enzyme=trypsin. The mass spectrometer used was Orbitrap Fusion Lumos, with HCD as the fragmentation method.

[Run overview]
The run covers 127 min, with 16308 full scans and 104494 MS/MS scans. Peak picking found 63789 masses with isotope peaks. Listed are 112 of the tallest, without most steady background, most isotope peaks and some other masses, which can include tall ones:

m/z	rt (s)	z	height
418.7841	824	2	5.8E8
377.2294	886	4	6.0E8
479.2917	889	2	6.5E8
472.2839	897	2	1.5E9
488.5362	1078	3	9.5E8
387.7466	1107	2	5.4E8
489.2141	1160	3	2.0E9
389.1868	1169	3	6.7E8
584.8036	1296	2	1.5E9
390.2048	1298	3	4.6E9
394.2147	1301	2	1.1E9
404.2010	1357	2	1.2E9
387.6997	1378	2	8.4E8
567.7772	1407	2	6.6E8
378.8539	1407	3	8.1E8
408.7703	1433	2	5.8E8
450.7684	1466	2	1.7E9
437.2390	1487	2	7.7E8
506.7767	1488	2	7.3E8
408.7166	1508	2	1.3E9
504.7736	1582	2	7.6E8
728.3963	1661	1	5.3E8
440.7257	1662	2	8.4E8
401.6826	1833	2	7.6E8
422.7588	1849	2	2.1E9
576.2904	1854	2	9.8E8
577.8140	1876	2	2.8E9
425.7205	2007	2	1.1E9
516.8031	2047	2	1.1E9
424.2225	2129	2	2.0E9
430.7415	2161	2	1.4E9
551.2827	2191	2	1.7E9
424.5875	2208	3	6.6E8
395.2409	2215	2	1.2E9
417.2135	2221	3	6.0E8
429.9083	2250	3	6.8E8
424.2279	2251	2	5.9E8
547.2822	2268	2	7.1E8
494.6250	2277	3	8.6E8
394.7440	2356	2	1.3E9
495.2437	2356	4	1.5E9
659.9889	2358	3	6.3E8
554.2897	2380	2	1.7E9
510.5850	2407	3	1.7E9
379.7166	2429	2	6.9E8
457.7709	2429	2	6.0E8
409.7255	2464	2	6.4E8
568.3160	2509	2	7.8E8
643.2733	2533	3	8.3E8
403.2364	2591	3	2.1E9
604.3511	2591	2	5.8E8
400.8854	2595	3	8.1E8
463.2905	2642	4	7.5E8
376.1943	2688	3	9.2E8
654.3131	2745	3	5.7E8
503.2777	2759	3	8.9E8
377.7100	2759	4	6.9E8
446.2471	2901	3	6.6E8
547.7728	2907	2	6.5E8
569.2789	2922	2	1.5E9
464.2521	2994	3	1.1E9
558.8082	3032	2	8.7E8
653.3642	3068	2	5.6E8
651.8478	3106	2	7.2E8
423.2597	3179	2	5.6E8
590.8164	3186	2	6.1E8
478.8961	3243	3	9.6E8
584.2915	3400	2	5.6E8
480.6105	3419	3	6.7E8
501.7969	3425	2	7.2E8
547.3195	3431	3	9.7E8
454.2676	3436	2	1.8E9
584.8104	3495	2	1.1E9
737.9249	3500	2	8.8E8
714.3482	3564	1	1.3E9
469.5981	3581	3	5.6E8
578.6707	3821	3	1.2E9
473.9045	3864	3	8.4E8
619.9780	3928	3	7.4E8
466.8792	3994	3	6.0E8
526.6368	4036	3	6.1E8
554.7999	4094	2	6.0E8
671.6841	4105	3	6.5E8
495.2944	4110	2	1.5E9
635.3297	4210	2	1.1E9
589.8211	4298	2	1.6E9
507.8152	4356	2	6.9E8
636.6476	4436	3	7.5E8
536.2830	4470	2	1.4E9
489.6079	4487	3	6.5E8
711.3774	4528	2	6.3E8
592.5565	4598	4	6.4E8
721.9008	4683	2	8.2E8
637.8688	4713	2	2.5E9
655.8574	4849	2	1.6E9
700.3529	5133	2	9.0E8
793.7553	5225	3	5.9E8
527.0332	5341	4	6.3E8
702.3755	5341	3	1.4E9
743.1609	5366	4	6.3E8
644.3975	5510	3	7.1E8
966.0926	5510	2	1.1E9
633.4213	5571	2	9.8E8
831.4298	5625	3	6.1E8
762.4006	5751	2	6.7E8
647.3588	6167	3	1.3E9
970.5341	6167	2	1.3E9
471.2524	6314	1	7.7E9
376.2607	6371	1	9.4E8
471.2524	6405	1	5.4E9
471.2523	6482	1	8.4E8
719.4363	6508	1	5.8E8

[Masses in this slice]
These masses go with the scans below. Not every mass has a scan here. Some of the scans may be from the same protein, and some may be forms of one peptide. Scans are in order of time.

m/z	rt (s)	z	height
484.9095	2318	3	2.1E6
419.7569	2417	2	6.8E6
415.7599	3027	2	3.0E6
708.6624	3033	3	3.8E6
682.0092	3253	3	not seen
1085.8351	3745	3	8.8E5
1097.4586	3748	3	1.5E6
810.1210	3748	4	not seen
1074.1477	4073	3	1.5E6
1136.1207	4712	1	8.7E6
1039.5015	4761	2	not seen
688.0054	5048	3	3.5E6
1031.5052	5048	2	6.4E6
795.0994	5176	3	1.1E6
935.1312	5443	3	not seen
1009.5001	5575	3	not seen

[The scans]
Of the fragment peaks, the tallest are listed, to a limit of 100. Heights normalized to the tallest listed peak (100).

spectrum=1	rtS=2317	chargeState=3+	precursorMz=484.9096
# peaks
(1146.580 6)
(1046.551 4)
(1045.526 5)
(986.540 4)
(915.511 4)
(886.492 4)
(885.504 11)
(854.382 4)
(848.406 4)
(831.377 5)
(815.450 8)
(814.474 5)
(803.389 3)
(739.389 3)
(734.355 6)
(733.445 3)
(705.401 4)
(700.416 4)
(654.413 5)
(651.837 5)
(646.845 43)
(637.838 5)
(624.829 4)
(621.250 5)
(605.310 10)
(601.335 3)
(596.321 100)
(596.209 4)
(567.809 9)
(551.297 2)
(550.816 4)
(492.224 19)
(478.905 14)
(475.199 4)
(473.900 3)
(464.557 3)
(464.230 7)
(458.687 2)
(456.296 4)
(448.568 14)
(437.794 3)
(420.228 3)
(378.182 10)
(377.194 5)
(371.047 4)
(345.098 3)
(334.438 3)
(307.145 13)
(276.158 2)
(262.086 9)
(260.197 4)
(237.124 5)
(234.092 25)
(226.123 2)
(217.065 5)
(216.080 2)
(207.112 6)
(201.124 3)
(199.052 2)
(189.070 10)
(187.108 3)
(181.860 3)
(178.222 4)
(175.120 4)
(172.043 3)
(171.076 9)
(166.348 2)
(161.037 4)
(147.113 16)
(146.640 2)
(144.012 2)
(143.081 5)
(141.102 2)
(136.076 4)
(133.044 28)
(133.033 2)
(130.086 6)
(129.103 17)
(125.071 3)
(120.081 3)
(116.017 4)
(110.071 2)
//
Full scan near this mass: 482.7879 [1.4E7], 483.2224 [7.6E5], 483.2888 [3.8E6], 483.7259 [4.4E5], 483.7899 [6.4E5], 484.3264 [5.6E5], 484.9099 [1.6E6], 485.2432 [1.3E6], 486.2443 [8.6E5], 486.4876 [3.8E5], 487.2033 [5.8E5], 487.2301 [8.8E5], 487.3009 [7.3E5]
Proposed peptide: C[+57.0215]TGYRPIINAC[+57.0215]K
How sure: 99%
Assigned peaks: y1-H2O = 129.10 | y1-NH3 = 130.09 | a1 = 133.04 | immonium Y = 136.08 | y1 = 147.11 | a2 = 234.09 | b2 = 262.09 | y2 = 307.15 | int GYR = 377.19 | y3 = 378.18 | y4-NH3 = 475.20 | parent-H2O+++ = 478.91 | y4 = 492.22 | y9++ = 567.81 | y10++ = 596.32 | y5 = 605.31 | b5-NH3 = 621.25 | y11-H2O++ = 637.84 | y11++ = 646.85 | y7 = 815.45 | b7-NH3 = 831.38 | b7 = 848.41 | b10 = 1146.58

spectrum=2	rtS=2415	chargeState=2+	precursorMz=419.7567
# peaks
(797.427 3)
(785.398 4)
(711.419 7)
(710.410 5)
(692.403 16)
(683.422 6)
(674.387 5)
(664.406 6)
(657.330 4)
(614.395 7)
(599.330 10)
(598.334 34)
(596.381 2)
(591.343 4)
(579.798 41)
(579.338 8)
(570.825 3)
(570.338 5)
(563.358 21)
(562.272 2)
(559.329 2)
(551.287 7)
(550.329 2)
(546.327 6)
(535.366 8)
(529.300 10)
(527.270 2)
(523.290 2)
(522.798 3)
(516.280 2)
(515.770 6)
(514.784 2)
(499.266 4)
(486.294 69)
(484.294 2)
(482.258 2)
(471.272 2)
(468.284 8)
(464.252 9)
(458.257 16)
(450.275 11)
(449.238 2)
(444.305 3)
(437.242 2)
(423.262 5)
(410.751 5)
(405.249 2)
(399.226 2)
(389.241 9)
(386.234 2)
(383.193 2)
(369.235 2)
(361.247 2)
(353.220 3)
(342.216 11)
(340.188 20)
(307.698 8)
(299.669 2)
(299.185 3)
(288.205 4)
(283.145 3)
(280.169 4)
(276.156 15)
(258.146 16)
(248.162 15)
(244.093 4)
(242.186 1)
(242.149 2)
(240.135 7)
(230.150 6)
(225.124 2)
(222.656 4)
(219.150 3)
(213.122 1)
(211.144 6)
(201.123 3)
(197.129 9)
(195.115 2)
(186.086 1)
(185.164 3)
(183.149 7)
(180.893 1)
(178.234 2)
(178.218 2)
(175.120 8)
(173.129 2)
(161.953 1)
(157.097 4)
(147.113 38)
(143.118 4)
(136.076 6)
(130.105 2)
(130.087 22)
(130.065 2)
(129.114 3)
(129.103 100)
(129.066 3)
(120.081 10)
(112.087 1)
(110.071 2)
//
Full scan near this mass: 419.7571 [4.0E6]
Proposed peptide: [-17.0265]-QLKPLEK
How sure: 98%
Assigned peaks: y1-H2O = 129.10 | y1-NH3 = 130.09 | y1 = 147.11 | a2 = 197.13 | b2 = 225.12 | y2-H2O = 258.15 | y2 = 276.16 | y5-NH3++ = 299.19 | y5++ = 307.70 | int PLE = 340.19 | b3 = 353.22 | y3 = 389.24 | parent-H2O++ = 410.75 | b4 = 450.28 | y4-H2O = 468.28 | y4 = 486.29 | a5 = 535.37 | b5-NH3 = 546.33 | b5 = 563.36 | y5-H2O = 596.38 | y5 = 614.40 | a6 = 664.41 | b6-H2O = 674.39 | b6 = 692.40

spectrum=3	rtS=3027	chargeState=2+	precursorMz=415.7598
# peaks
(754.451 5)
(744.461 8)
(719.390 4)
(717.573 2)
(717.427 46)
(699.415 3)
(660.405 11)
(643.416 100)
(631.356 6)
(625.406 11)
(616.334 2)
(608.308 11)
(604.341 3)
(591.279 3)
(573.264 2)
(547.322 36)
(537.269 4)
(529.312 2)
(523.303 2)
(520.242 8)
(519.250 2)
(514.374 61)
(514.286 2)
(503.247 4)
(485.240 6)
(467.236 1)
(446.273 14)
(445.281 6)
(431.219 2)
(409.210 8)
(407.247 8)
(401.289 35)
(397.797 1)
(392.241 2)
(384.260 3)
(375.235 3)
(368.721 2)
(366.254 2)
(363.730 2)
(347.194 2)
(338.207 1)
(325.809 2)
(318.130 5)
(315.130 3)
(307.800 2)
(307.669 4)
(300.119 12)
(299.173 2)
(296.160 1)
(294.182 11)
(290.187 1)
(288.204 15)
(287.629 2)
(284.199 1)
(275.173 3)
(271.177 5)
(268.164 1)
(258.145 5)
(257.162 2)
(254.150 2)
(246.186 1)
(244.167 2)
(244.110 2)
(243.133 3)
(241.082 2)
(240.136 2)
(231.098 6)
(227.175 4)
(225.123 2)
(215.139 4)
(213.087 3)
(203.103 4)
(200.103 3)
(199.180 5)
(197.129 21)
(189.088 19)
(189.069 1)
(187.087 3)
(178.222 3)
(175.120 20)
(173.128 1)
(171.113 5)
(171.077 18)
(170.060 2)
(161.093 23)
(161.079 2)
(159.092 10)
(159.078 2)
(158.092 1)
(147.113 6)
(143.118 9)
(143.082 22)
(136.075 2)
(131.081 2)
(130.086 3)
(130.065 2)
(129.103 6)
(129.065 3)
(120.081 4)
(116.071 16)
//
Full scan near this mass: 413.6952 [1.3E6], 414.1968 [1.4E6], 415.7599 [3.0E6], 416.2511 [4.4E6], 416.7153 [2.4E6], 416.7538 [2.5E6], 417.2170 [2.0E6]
Proposed peptide: IGITALSR
How sure: 95%
Assigned peaks: a2 = 143.12 | y1-NH3 = 158.09 | b2 = 171.11 | y1 = 175.12 | b3 = 284.20 | y3 = 375.24 | parent-NH3++ = 407.25 | y4 = 446.27 | y5-H2O = 529.31 | y5 = 547.32 | y6 = 660.41 | y7-H2O = 699.42 | y7 = 717.43

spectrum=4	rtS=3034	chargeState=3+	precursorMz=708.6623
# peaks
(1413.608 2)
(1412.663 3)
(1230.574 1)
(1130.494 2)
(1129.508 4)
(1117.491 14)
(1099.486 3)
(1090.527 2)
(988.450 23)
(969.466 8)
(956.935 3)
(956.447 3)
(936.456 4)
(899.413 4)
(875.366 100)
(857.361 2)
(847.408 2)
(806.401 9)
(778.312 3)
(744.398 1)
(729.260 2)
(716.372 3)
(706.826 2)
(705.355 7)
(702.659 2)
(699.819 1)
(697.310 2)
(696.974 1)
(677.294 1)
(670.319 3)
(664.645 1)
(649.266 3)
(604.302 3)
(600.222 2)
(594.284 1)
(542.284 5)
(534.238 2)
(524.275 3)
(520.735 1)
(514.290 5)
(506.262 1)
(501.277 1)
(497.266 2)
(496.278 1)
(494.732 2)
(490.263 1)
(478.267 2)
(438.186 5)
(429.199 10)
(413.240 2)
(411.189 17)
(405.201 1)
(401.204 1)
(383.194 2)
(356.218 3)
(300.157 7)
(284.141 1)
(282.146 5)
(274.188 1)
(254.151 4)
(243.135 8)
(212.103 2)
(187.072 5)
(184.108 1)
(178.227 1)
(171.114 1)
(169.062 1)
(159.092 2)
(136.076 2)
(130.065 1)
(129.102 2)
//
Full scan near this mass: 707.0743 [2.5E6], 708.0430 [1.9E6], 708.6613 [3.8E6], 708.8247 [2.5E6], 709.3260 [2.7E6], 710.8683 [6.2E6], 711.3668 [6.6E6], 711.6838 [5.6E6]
Proposed peptide: NPNGEKAPWC[+57.0215]YTTNSEVR picked at isotope +1
How sure: 95%
Assigned peaks: immonium Y = 136.08 | immonium W = 159.09 | a2 = 184.11 | b2 = 212.10 | y2 = 274.19 | y4 = 490.26 | y5 = 604.30 | parent-NH3+++ = 702.66 | y6 = 705.36 | y11++ = 706.83 | y7 = 806.40 | y15++ = 899.41 | y16++ = 956.45 | y8 = 969.47 | y9 = 1129.51

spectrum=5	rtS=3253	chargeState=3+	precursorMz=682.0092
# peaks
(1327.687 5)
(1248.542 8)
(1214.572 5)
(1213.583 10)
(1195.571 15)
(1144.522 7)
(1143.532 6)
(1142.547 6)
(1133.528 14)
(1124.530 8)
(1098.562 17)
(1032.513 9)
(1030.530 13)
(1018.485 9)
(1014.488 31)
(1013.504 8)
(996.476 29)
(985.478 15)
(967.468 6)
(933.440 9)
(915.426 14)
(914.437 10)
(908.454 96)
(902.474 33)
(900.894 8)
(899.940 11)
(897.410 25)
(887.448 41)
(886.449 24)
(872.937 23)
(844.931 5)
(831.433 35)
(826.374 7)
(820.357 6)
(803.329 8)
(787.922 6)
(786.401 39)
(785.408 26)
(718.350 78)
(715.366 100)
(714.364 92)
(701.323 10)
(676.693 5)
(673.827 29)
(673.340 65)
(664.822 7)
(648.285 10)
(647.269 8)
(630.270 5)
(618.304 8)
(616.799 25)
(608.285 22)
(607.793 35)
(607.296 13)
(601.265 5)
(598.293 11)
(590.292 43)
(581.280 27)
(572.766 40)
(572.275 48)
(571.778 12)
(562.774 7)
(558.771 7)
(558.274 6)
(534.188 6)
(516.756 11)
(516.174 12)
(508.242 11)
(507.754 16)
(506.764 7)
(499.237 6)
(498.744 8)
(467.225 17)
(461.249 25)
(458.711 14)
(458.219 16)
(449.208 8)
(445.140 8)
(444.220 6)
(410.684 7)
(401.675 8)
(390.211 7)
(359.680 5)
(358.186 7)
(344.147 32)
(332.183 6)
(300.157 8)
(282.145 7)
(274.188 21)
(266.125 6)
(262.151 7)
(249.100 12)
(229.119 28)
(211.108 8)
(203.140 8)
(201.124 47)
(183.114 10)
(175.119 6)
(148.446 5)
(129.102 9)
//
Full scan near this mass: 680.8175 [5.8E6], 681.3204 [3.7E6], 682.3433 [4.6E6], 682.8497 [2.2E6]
Proposed peptide: EVAGDTRDAVQALQEAQSR
How sure: 99%
Assigned peaks: y1 = 175.12 | a2 = 201.12 | b2-H2O = 211.11 | b2 = 229.12 | y2 = 262.15 | b3-H2O = 282.15 | b3 = 300.16 | y6++ = 359.68 | y3 = 390.21 | y4-NH3 = 444.22 | b9-H2O++ = 449.21 | b9++ = 458.22 | y4 = 461.25 | b10-H2O++ = 498.74 | b10-NH3++ = 499.24 | y9-H2O++ = 506.76 | b10++ = 507.75 | b11-H2O++ = 562.77 | b11++ = 571.78 | y5-H2O = 572.28 | y5 = 590.29 | b12-H2O++ = 598.29 | b12++ = 607.30 | y6-NH3 = 701.32 | y6 = 718.35 | b8-H2O = 826.37 | y7 = 831.43 | y16++ = 872.94 | b9-H2O = 897.41 | y17-NH3++ = 899.94 | y8 = 902.47 | y17++ = 908.45 | b9 = 915.43 | b10-H2O = 996.48 | y9-NH3 = 1013.50 | b10 = 1014.49 | y9 = 1030.53 | b11-H2O = 1124.53 | b11 = 1142.55 | b12-H2O = 1195.57 | b12 = 1213.58
Probable co-eluting peptide: IDDMTAPPMDVR (2+, m/z 680.82): y2 = 274.19 | b3 = 344.15 | b6 = 647.27 | y6 = 714.36 | y8 = 886.45

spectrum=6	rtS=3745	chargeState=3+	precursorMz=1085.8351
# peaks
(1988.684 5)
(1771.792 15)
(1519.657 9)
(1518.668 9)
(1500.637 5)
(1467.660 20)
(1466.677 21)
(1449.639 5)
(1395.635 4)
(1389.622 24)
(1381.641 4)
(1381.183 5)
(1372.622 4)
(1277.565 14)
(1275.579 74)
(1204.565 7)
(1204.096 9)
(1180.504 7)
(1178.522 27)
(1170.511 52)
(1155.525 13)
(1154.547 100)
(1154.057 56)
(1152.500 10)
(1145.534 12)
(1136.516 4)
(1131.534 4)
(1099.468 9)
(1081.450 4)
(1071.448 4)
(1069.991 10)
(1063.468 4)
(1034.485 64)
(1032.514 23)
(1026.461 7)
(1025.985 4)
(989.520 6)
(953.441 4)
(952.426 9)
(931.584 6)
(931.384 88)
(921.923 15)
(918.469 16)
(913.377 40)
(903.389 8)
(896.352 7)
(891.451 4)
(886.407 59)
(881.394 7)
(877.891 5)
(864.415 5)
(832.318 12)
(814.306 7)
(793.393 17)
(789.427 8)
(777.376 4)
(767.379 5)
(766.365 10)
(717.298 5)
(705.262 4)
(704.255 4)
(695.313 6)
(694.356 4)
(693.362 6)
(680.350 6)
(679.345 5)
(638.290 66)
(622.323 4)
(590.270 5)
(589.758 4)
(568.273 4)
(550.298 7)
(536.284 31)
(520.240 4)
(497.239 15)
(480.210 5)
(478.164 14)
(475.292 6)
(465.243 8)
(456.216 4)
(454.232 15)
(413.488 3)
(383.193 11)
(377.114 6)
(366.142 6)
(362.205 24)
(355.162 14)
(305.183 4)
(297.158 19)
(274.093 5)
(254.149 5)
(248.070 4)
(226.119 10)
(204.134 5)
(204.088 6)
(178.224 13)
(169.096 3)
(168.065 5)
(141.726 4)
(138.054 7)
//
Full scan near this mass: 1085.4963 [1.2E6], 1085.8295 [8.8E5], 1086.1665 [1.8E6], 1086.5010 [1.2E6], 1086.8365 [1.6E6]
Proposed peptide: C[+57.0215]SETPEQVPAAP[+15.9949]QAPGVENPPEADC[+57.0215]MIGTGK picked at isotope +2
How sure: 60%
Other contenders: C[+57.0215]SETPEQVPAAPQAP[+15.9949]GVENPPEADC[+57.0215]MIGTGK picked at isotope +2 (25%)
Positional isomers that this scan does not fully resolve.
Assigned peaks for the leading candidate: int PA = 169.10 | y2 = 204.13 | int APG = 226.12 | b2 = 248.07 | int PGV = 254.15 | int QAP = 297.16 | y3 = 305.18 | int PEQ = 355.16 | y4 = 362.21 | b3 = 377.11 | int PGVE = 383.19 | int PEQV = 454.23 | y5 = 475.29 | b4 = 478.16 | int PGVEN = 497.24 | y11++ = 589.76 | int PEQVPA = 622.32 | y12++ = 638.29 | y13++ = 695.31 | b6 = 704.26 | b6 isotope = 705.26 | y7 = 766.37 | b7-H2O = 814.31 | b7 = 832.32 | y17-NH3++ = 877.89 | y8 = 881.39 | y17++ = 886.41 | a8 = 903.39 | b8-H2O = 913.38 | y18++ = 921.92 | b8 = 931.38 | y9 = 952.43 | y10-H2O = 1063.47 | y10 = 1081.45 | b10 = 1099.47 | b11-H2O = 1152.50 | b11 = 1170.51 | y11 = 1178.52 | y12 = 1275.58 | y13 = 1389.62 | y14-H2O = 1500.64 | y14 = 1518.67 | y17 = 1771.79

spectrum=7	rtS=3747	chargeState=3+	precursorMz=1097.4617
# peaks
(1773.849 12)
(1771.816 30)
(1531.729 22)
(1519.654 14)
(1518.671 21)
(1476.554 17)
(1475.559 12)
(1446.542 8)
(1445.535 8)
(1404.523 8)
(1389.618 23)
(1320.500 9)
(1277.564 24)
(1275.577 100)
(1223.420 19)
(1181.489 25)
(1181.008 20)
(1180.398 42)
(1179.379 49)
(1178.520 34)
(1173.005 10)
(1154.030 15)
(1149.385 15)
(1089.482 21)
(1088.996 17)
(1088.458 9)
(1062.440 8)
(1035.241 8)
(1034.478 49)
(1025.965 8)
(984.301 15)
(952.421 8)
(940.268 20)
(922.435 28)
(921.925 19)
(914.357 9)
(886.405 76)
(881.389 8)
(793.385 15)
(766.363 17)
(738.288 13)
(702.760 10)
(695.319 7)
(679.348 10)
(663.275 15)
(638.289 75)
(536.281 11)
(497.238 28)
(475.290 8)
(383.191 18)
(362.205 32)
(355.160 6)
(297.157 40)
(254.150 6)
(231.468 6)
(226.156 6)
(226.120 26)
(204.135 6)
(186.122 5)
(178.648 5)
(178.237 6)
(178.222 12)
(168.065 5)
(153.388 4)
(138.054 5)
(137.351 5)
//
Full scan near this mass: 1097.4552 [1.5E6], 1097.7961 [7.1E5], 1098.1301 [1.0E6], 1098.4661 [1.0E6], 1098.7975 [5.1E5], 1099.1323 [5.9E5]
Proposed peptide: C[+57.0215]SETPEQVPAAPQAPGVENPPEADC[+57.0215]MIGTGK + an iron(III) ion in place of three protons (+52.911 Da) (site open)
How sure: 90%
Assigned peaks: y2-H2O = 186.12 | y2 = 204.14 | int PQ = 226.12 | int PGV = 254.15 | int APQ = 297.16 | int PEQ = 355.16 | y4 = 362.21 | int PGVE = 383.19 | y5 = 475.29 | int PGVEN = 497.24 | int PAAPQA = 536.28 | y12++ = 638.29 | y13++ = 695.32 | y7 = 766.36 | y8 = 881.39 | y17++ = 886.41 | y18++ = 921.93 | y18++ isotope = 922.44 | y9 = 952.42 | b8 = 984.30 | y20-NH3++ = 1025.97 | y20++ = 1034.48 | y23++ = 1154.03 | y11 = 1178.52 | b11 = 1223.42 | y12 = 1275.58 | b12 = 1320.50 | y13 = 1389.62 | y14 = 1518.67 | y17 = 1771.82

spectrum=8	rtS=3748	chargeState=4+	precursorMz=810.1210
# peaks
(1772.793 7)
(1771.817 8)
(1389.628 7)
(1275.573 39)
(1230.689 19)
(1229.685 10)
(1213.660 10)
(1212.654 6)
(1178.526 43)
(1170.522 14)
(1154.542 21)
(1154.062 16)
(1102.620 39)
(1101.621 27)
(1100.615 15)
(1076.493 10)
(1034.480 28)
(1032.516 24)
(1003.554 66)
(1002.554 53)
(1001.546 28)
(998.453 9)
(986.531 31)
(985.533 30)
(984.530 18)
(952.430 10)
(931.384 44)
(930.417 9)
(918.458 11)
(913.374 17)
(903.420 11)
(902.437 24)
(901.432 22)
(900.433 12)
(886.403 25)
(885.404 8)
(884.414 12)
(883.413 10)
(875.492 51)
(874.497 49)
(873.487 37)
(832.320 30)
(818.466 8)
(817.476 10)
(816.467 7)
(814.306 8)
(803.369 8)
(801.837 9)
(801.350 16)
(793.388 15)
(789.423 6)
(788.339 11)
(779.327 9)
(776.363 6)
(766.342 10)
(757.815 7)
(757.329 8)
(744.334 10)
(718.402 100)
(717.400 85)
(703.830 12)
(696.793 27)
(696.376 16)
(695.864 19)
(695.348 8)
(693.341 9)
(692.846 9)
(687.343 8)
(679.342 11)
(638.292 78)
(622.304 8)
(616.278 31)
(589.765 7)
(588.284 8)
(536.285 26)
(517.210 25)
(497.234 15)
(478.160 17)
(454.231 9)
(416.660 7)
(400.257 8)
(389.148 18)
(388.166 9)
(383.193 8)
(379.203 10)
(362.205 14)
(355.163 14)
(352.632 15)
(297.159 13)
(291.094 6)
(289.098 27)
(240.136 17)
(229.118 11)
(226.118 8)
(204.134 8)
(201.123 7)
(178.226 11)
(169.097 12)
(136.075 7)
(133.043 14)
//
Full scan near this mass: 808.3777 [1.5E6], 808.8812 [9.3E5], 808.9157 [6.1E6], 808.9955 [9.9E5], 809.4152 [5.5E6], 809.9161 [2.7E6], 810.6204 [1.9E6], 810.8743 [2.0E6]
Compared with scan 7, this peptide measures about 52.91 Da lighter. Shared peaks include that scan's y9, y11, y12, y12++, y13, y17, y17++ and y20++. Moved by the same mass: that scan's b8 to 931.38, b11 to 1170.52.
Proposed peptide: C[+57.0215]SETPEQVPAAPQAPGVENPPEADC[+57.0215]MIGTGK
How sure: 90%
Assigned peaks: a1 = 133.04 | y2 = 204.13 | int APG = 226.12 | int PAA = 240.14 | int APQ = 297.16 | int PEQ = 355.16 | y4 = 362.21 | int PGVE = 383.19 | int PEQV = 454.23 | b4 = 478.16 | int PGVEN = 497.23 | int PAAPQA = 536.29 | y11++ = 589.77 | y12++ = 638.29 | b7-H2O = 814.31 | b7 = 832.32 | y17++ = 886.40 | b8-H2O = 913.37 | b8 = 931.38 | y9 = 952.43 | y20++ = 1034.48 | y23++ = 1154.06 | b11 = 1170.52 | y11 = 1178.53 | y12 = 1275.57 | y13 = 1389.63 | y17 = 1771.82
Probable co-eluting peptide: DLC[+57.0215]QVQGVPLQTMK (2+, m/z 808.91): b2 = 229.12 | y3 = 379.20 | b3 = 389.15 | b4 = 517.21 | b5 = 616.28 | y6 = 717.40 | b6 = 744.33 | y7 = 816.47 | y8 = 873.49 | b8 = 900.43 | y9 = 1001.55 | y10 = 1100.62

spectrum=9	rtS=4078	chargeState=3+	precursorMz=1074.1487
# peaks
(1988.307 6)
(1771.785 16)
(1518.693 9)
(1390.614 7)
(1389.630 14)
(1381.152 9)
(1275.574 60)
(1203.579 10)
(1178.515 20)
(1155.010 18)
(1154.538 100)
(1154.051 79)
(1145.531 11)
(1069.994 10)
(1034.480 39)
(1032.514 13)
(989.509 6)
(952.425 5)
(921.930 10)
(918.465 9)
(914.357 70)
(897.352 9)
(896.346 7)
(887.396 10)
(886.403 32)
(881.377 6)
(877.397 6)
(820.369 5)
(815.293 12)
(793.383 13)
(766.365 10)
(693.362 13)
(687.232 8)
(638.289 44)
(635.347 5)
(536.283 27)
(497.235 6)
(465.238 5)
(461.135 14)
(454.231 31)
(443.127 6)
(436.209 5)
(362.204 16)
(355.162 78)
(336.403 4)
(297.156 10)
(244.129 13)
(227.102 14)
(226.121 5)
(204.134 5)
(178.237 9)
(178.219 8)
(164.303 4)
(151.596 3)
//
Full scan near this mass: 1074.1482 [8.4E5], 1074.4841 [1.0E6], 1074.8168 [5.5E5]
Relative to scan 8, this peptide measures about 17.03 Da lighter. Recurring here: that scan's y11, y12, y12++, y13, y17, y17++, y20++ and y23++. Moved by the same mass: scan 8's b4 to 461.14, b7 to 815.29, b8 to 914.36.
Proposed peptide: C[+39.9949]SETPEQVPAAPQAPGVENPPEADC[+57.0215]MIGTGK
How sure: 70%
Assigned peaks: y2 = 204.13 | int PQ = 226.12 | int PE = 227.10 | int APQ = 297.16 | int PEQ = 355.16 | y4 = 362.20 | b4-H2O = 443.13 | int PEQV = 454.23 | b4 = 461.14 | int PGVEN = 497.24 | int PAAPQA = 536.28 | y12++ = 638.29 | b6 = 687.23 | y7 = 766.37 | b7 = 815.29 | y17-H2O++ = 877.40 | y8 = 881.38 | y17++ = 886.40 | b8-H2O = 896.35 | b8 = 914.36 | y18++ = 921.93 | y9 = 952.43 | y20++ = 1034.48 | y21++ = 1069.99 | y23-NH3++ = 1145.53 | y23++ = 1154.05 | y11 = 1178.52 | y24++ = 1203.58 | y12 = 1275.57 | y13 = 1389.63 | y17 = 1771.79

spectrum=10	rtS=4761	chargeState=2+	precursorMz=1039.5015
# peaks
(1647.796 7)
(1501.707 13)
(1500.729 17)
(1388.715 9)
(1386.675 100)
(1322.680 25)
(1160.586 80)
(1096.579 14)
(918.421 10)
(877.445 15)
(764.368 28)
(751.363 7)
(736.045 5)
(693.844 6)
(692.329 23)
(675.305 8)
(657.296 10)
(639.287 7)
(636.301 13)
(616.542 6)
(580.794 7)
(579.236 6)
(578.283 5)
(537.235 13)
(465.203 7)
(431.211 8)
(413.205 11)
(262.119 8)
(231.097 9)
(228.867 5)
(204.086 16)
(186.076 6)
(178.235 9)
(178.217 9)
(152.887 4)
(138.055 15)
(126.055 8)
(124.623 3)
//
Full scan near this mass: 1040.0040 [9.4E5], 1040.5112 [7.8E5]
Proposed peptide: LSTEFNPEPWIQVDM[+15.9949]QK
How sure: 99%
Assigned peaks: int TE = 231.10 | int FN = 262.12 | b4-H2O = 413.21 | b4 = 431.21 | int STEF = 465.20 | y4 = 537.24 | b5 = 578.28 | y9++ = 580.79 | y5 = 636.30 | b6-NH3 = 675.31 | b6 = 692.33 | y11++ = 693.84 | y6 = 764.37 | y7 = 877.45 | b8 = 918.42 | y9-CH4SO = 1096.58 | y9 = 1160.59 | y11-CH4SO = 1322.68 | y11 = 1386.68 | y12 = 1500.73 | y13 = 1647.80

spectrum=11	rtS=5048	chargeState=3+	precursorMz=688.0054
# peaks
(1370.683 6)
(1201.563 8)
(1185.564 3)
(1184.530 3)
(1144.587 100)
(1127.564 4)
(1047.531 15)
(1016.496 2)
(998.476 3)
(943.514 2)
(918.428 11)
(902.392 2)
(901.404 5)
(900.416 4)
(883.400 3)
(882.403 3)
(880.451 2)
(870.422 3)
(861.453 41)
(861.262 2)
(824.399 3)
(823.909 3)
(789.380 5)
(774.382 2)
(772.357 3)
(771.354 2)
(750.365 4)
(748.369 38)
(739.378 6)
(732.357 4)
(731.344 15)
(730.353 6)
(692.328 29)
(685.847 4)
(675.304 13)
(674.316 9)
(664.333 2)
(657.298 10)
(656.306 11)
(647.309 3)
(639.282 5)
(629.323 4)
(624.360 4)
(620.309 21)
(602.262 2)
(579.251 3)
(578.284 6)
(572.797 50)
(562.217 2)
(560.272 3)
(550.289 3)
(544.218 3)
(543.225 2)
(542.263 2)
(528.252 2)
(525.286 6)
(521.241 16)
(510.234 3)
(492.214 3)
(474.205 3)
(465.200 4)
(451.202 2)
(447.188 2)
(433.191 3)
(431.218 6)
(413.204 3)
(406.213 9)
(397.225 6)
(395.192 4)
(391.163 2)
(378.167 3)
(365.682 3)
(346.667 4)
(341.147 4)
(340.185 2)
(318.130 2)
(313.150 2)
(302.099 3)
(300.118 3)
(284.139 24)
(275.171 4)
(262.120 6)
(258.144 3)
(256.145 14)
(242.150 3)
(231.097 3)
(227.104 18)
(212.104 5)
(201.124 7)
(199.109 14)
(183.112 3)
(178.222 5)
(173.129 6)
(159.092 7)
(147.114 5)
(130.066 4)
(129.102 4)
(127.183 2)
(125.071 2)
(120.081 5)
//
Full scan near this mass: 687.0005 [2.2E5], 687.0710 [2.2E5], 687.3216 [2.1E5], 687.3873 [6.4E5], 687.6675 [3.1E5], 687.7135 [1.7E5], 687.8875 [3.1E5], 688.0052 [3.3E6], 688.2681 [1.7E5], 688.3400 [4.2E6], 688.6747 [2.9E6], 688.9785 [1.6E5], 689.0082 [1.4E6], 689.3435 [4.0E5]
Against scan 10, this peptide measures about 15.99 Da lighter. Recurring here: that scan's b4, b5, b6 and b8. Shifted by that mass: scan 10's y4 to 521.24, y5 to 620.31, y6 to 748.37, y7 to 861.45, y9 to 1144.59.
Proposed peptide: LSTEFNPEPWIQVDMQK
How sure: 99%
Assigned peaks: immonium F = 120.08 | y1-H2O = 129.10 | y1 = 147.11 | immonium W = 159.09 | a2 = 173.13 | b2-H2O = 183.11 | int PE-CO = 199.11 | b2 = 201.12 | int NP = 212.10 | int PE = 227.10 | int TE = 231.10 | int IQ = 242.15 | int PW-CO = 256.15 | y2-NH3 = 258.14 | int FN = 262.12 | y2 = 275.17 | int PW = 284.14 | int STE-H2O = 300.12 | int STE = 318.13 | int NPE = 341.15 | y6-H2O++ = 365.68 | int TEF = 378.17 | int EFN = 391.16 | int PWI = 397.23 | y3 = 406.21 | b4-H2O = 413.20 | b4 = 431.22 | int STEF = 465.20 | int QVDM = 474.21 | int TEFN = 492.21 | int PEPW = 510.23 | y4 = 521.24 | int PWIQ = 525.29 | a5 = 550.29 | b5-H2O = 560.27 | y9++ = 572.80 | b5 = 578.28 | y5 = 620.31 | a6 = 664.33 | b6-H2O = 674.32 | b6-NH3 = 675.30 | y11++ = 685.85 | b6 = 692.33 | y6-H2O = 730.35 | y6-NH3 = 731.34 | int PWIQVD = 739.38 | y6 = 748.37 | b7-NH3 = 772.36 | b7 = 789.38 | y7 = 861.45 | b8-H2O = 900.42 | b8-NH3 = 901.40 | b8 = 918.43 | y8 = 1047.53 | y9-NH3 = 1127.56 | y9 = 1144.59 | b10-NH3 = 1184.53 | b10 = 1201.56 | y11 = 1370.68

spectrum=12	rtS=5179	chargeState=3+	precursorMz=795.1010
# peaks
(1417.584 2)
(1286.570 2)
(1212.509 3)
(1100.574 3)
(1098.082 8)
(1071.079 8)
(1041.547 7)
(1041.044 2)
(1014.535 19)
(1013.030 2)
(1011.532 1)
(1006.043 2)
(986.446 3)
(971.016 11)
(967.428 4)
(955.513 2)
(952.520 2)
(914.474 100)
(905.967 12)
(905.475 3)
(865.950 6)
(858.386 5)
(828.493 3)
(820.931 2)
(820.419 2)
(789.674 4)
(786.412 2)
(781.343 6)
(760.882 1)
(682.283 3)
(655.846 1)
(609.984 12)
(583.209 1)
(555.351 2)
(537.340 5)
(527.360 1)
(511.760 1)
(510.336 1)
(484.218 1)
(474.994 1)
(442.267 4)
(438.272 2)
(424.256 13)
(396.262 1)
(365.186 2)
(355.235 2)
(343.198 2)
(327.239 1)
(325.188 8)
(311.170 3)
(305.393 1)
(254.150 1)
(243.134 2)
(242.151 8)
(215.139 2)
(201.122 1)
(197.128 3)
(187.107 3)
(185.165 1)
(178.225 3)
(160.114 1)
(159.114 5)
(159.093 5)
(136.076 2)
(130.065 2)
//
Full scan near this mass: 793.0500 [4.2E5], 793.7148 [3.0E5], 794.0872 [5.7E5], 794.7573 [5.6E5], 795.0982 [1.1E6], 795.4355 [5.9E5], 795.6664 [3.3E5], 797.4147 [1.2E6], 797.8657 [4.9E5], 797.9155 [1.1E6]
Proposed peptide: AAVLSLPPISSC[+57.0215]PRPQVTWFR picked at isotope +1
How sure: 90%
Assigned peaks: immonium W = 159.09 | b3 = 242.15 | int PQV = 325.19 | a4 = 327.24 | b4 = 355.24 | b5-H2O = 424.26 | b5 = 442.27 | a6 = 527.36 | b6-H2O = 537.34 | b6 = 555.35 | y12++ = 760.88 | y14++ = 865.95 | y15-H2O++ = 905.48 | y15-NH3++ = 905.97 | y15++ = 914.47 | y16++ = 971.02 | y17++ = 1014.54 | y18++ = 1071.08

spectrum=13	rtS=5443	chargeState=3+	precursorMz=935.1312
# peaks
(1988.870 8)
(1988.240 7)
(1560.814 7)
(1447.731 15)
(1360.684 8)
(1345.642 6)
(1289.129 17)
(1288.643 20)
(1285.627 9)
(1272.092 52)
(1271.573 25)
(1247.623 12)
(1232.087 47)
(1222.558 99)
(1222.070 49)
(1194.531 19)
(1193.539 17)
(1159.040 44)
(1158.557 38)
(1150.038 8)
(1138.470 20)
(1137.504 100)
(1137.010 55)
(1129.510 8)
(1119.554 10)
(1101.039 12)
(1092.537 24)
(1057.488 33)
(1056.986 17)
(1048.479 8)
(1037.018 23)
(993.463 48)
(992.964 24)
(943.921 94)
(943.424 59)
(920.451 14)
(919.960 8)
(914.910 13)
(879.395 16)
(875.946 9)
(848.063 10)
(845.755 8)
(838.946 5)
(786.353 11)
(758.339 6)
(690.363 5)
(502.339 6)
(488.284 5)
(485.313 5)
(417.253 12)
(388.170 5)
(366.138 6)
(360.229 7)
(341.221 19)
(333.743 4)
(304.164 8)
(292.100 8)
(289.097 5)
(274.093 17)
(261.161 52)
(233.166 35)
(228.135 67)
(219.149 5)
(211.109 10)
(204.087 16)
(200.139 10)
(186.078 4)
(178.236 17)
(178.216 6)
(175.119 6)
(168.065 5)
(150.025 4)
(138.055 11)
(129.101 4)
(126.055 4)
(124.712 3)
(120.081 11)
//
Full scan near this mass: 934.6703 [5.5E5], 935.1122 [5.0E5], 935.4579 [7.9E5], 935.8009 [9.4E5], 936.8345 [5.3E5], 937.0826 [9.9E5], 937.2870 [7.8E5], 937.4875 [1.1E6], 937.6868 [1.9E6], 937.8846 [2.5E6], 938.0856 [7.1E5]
Proposed peptide: LNIFDQSFYDLSLQTNEIKEEEK
How sure: 99%
Assigned peaks: immonium F = 120.08 | a2 = 200.14 | b2-NH3 = 211.11 | b2 = 228.14 | b3 = 341.22 | y3-NH3 = 388.17 | b4 = 488.28 | y15++ = 919.96 | y17++ = 1037.02 | y18-NH3++ = 1092.54 | y18++ = 1101.04 | y9 = 1119.55 | y19-NH3++ = 1150.04 | y19++ = 1158.56 | y20++ = 1232.09 | y10 = 1247.62 | y21++ = 1288.64 | y22++ = 1345.64 | y11 = 1360.68 | y12 = 1447.73 | y13 = 1560.81

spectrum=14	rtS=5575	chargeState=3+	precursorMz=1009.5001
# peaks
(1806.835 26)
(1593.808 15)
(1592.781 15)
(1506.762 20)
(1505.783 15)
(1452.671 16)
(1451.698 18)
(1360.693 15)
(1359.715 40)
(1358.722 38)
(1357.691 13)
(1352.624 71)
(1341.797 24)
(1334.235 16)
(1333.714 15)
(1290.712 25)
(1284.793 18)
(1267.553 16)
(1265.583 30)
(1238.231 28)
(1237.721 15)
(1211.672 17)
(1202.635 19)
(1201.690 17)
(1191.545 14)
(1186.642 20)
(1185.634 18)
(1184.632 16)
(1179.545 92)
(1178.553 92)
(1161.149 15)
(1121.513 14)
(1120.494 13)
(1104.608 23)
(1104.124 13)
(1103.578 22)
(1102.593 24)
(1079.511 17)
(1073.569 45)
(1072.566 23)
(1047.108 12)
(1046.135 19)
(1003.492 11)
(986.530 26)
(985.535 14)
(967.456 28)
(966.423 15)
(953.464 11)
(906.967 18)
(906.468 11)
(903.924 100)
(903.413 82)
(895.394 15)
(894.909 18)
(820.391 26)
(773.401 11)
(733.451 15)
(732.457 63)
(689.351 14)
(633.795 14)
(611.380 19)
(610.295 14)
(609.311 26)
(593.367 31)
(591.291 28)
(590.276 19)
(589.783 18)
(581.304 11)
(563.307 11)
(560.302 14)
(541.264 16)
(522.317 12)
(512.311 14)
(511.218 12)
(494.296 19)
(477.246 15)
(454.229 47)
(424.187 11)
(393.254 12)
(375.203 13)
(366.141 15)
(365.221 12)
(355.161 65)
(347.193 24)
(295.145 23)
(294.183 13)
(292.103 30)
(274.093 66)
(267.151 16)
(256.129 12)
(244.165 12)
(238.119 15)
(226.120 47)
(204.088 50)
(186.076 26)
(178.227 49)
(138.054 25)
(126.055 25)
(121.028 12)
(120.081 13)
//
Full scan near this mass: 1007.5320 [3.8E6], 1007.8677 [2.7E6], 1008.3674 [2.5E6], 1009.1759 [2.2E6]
Proposed peptide: LFNSFPITVTVPQEVSSPDFMENAVEK picked at isotope +1
How sure: 85%
Assigned peaks: immonium F = 120.08 | int PQE = 355.16 | b3 = 375.20 | int VPQE = 454.23 | int PITVT = 512.31 | int PQEVS = 541.26 | y5 = 560.30 | y10++ = 590.28 | b5-H2O = 591.29 | b5 = 609.31 | int PITVTV = 611.38 | y11++ = 633.80 | y6 = 689.35 | y7 = 820.39 | y16-H2O++ = 894.91 | y16-NH3++ = 895.39 | y16++ = 903.92 | y17++ = 953.46 | y8 = 967.46 | parent-NH3+++ = 1003.49 | b10-H2O = 1102.59 | b10-NH3 = 1103.58 | y10 = 1179.55 | b11-H2O = 1201.69 | b11-NH3 = 1202.64 | y13 = 1452.67 | y16 = 1806.84

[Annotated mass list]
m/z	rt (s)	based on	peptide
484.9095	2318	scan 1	C[+57.0215]TGYRPIINAC[+57.0215]K
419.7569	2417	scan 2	[-17.0265]-QLKPLEK
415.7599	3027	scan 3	IGITALSR
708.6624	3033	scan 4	NPNGEKAPWC[+57.0215]YTTNSEVR picked at isotope +1
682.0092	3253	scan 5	EVAGDTRDAVQALQEAQSR
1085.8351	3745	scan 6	C[+57.0215]SETPEQVPAAP[+15.9949]QAPGVENPPEADC[+57.0215]MIGTGK picked at isotope +2 (site uncertain)
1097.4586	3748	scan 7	C[+57.0215]SETPEQVPAAPQAPGVENPPEADC[+57.0215]MIGTGK and an iron(III) ion in place of three protons (+52.911 Da), position not fixed by the fragments
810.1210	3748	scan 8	C[+57.0215]SETPEQVPAAPQAPGVENPPEADC[+57.0215]MIGTGK
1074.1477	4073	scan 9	C[+39.9949]SETPEQVPAAPQAPGVENPPEADC[+57.0215]MIGTGK (uncertain)
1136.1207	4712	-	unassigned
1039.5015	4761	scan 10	LSTEFNPEPWIQVDM[+15.9949]QK
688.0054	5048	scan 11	LSTEFNPEPWIQVDMQK
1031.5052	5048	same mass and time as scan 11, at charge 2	LSTEFNPEPWIQVDMQK
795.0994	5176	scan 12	AAVLSLPPISSC[+57.0215]PRPQVTWFR picked at isotope +1
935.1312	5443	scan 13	LNIFDQSFYDLSLQTNEIKEEEK
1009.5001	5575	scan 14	LFNSFPITVTVPQEVSSPDFMENAVEK picked at isotope +1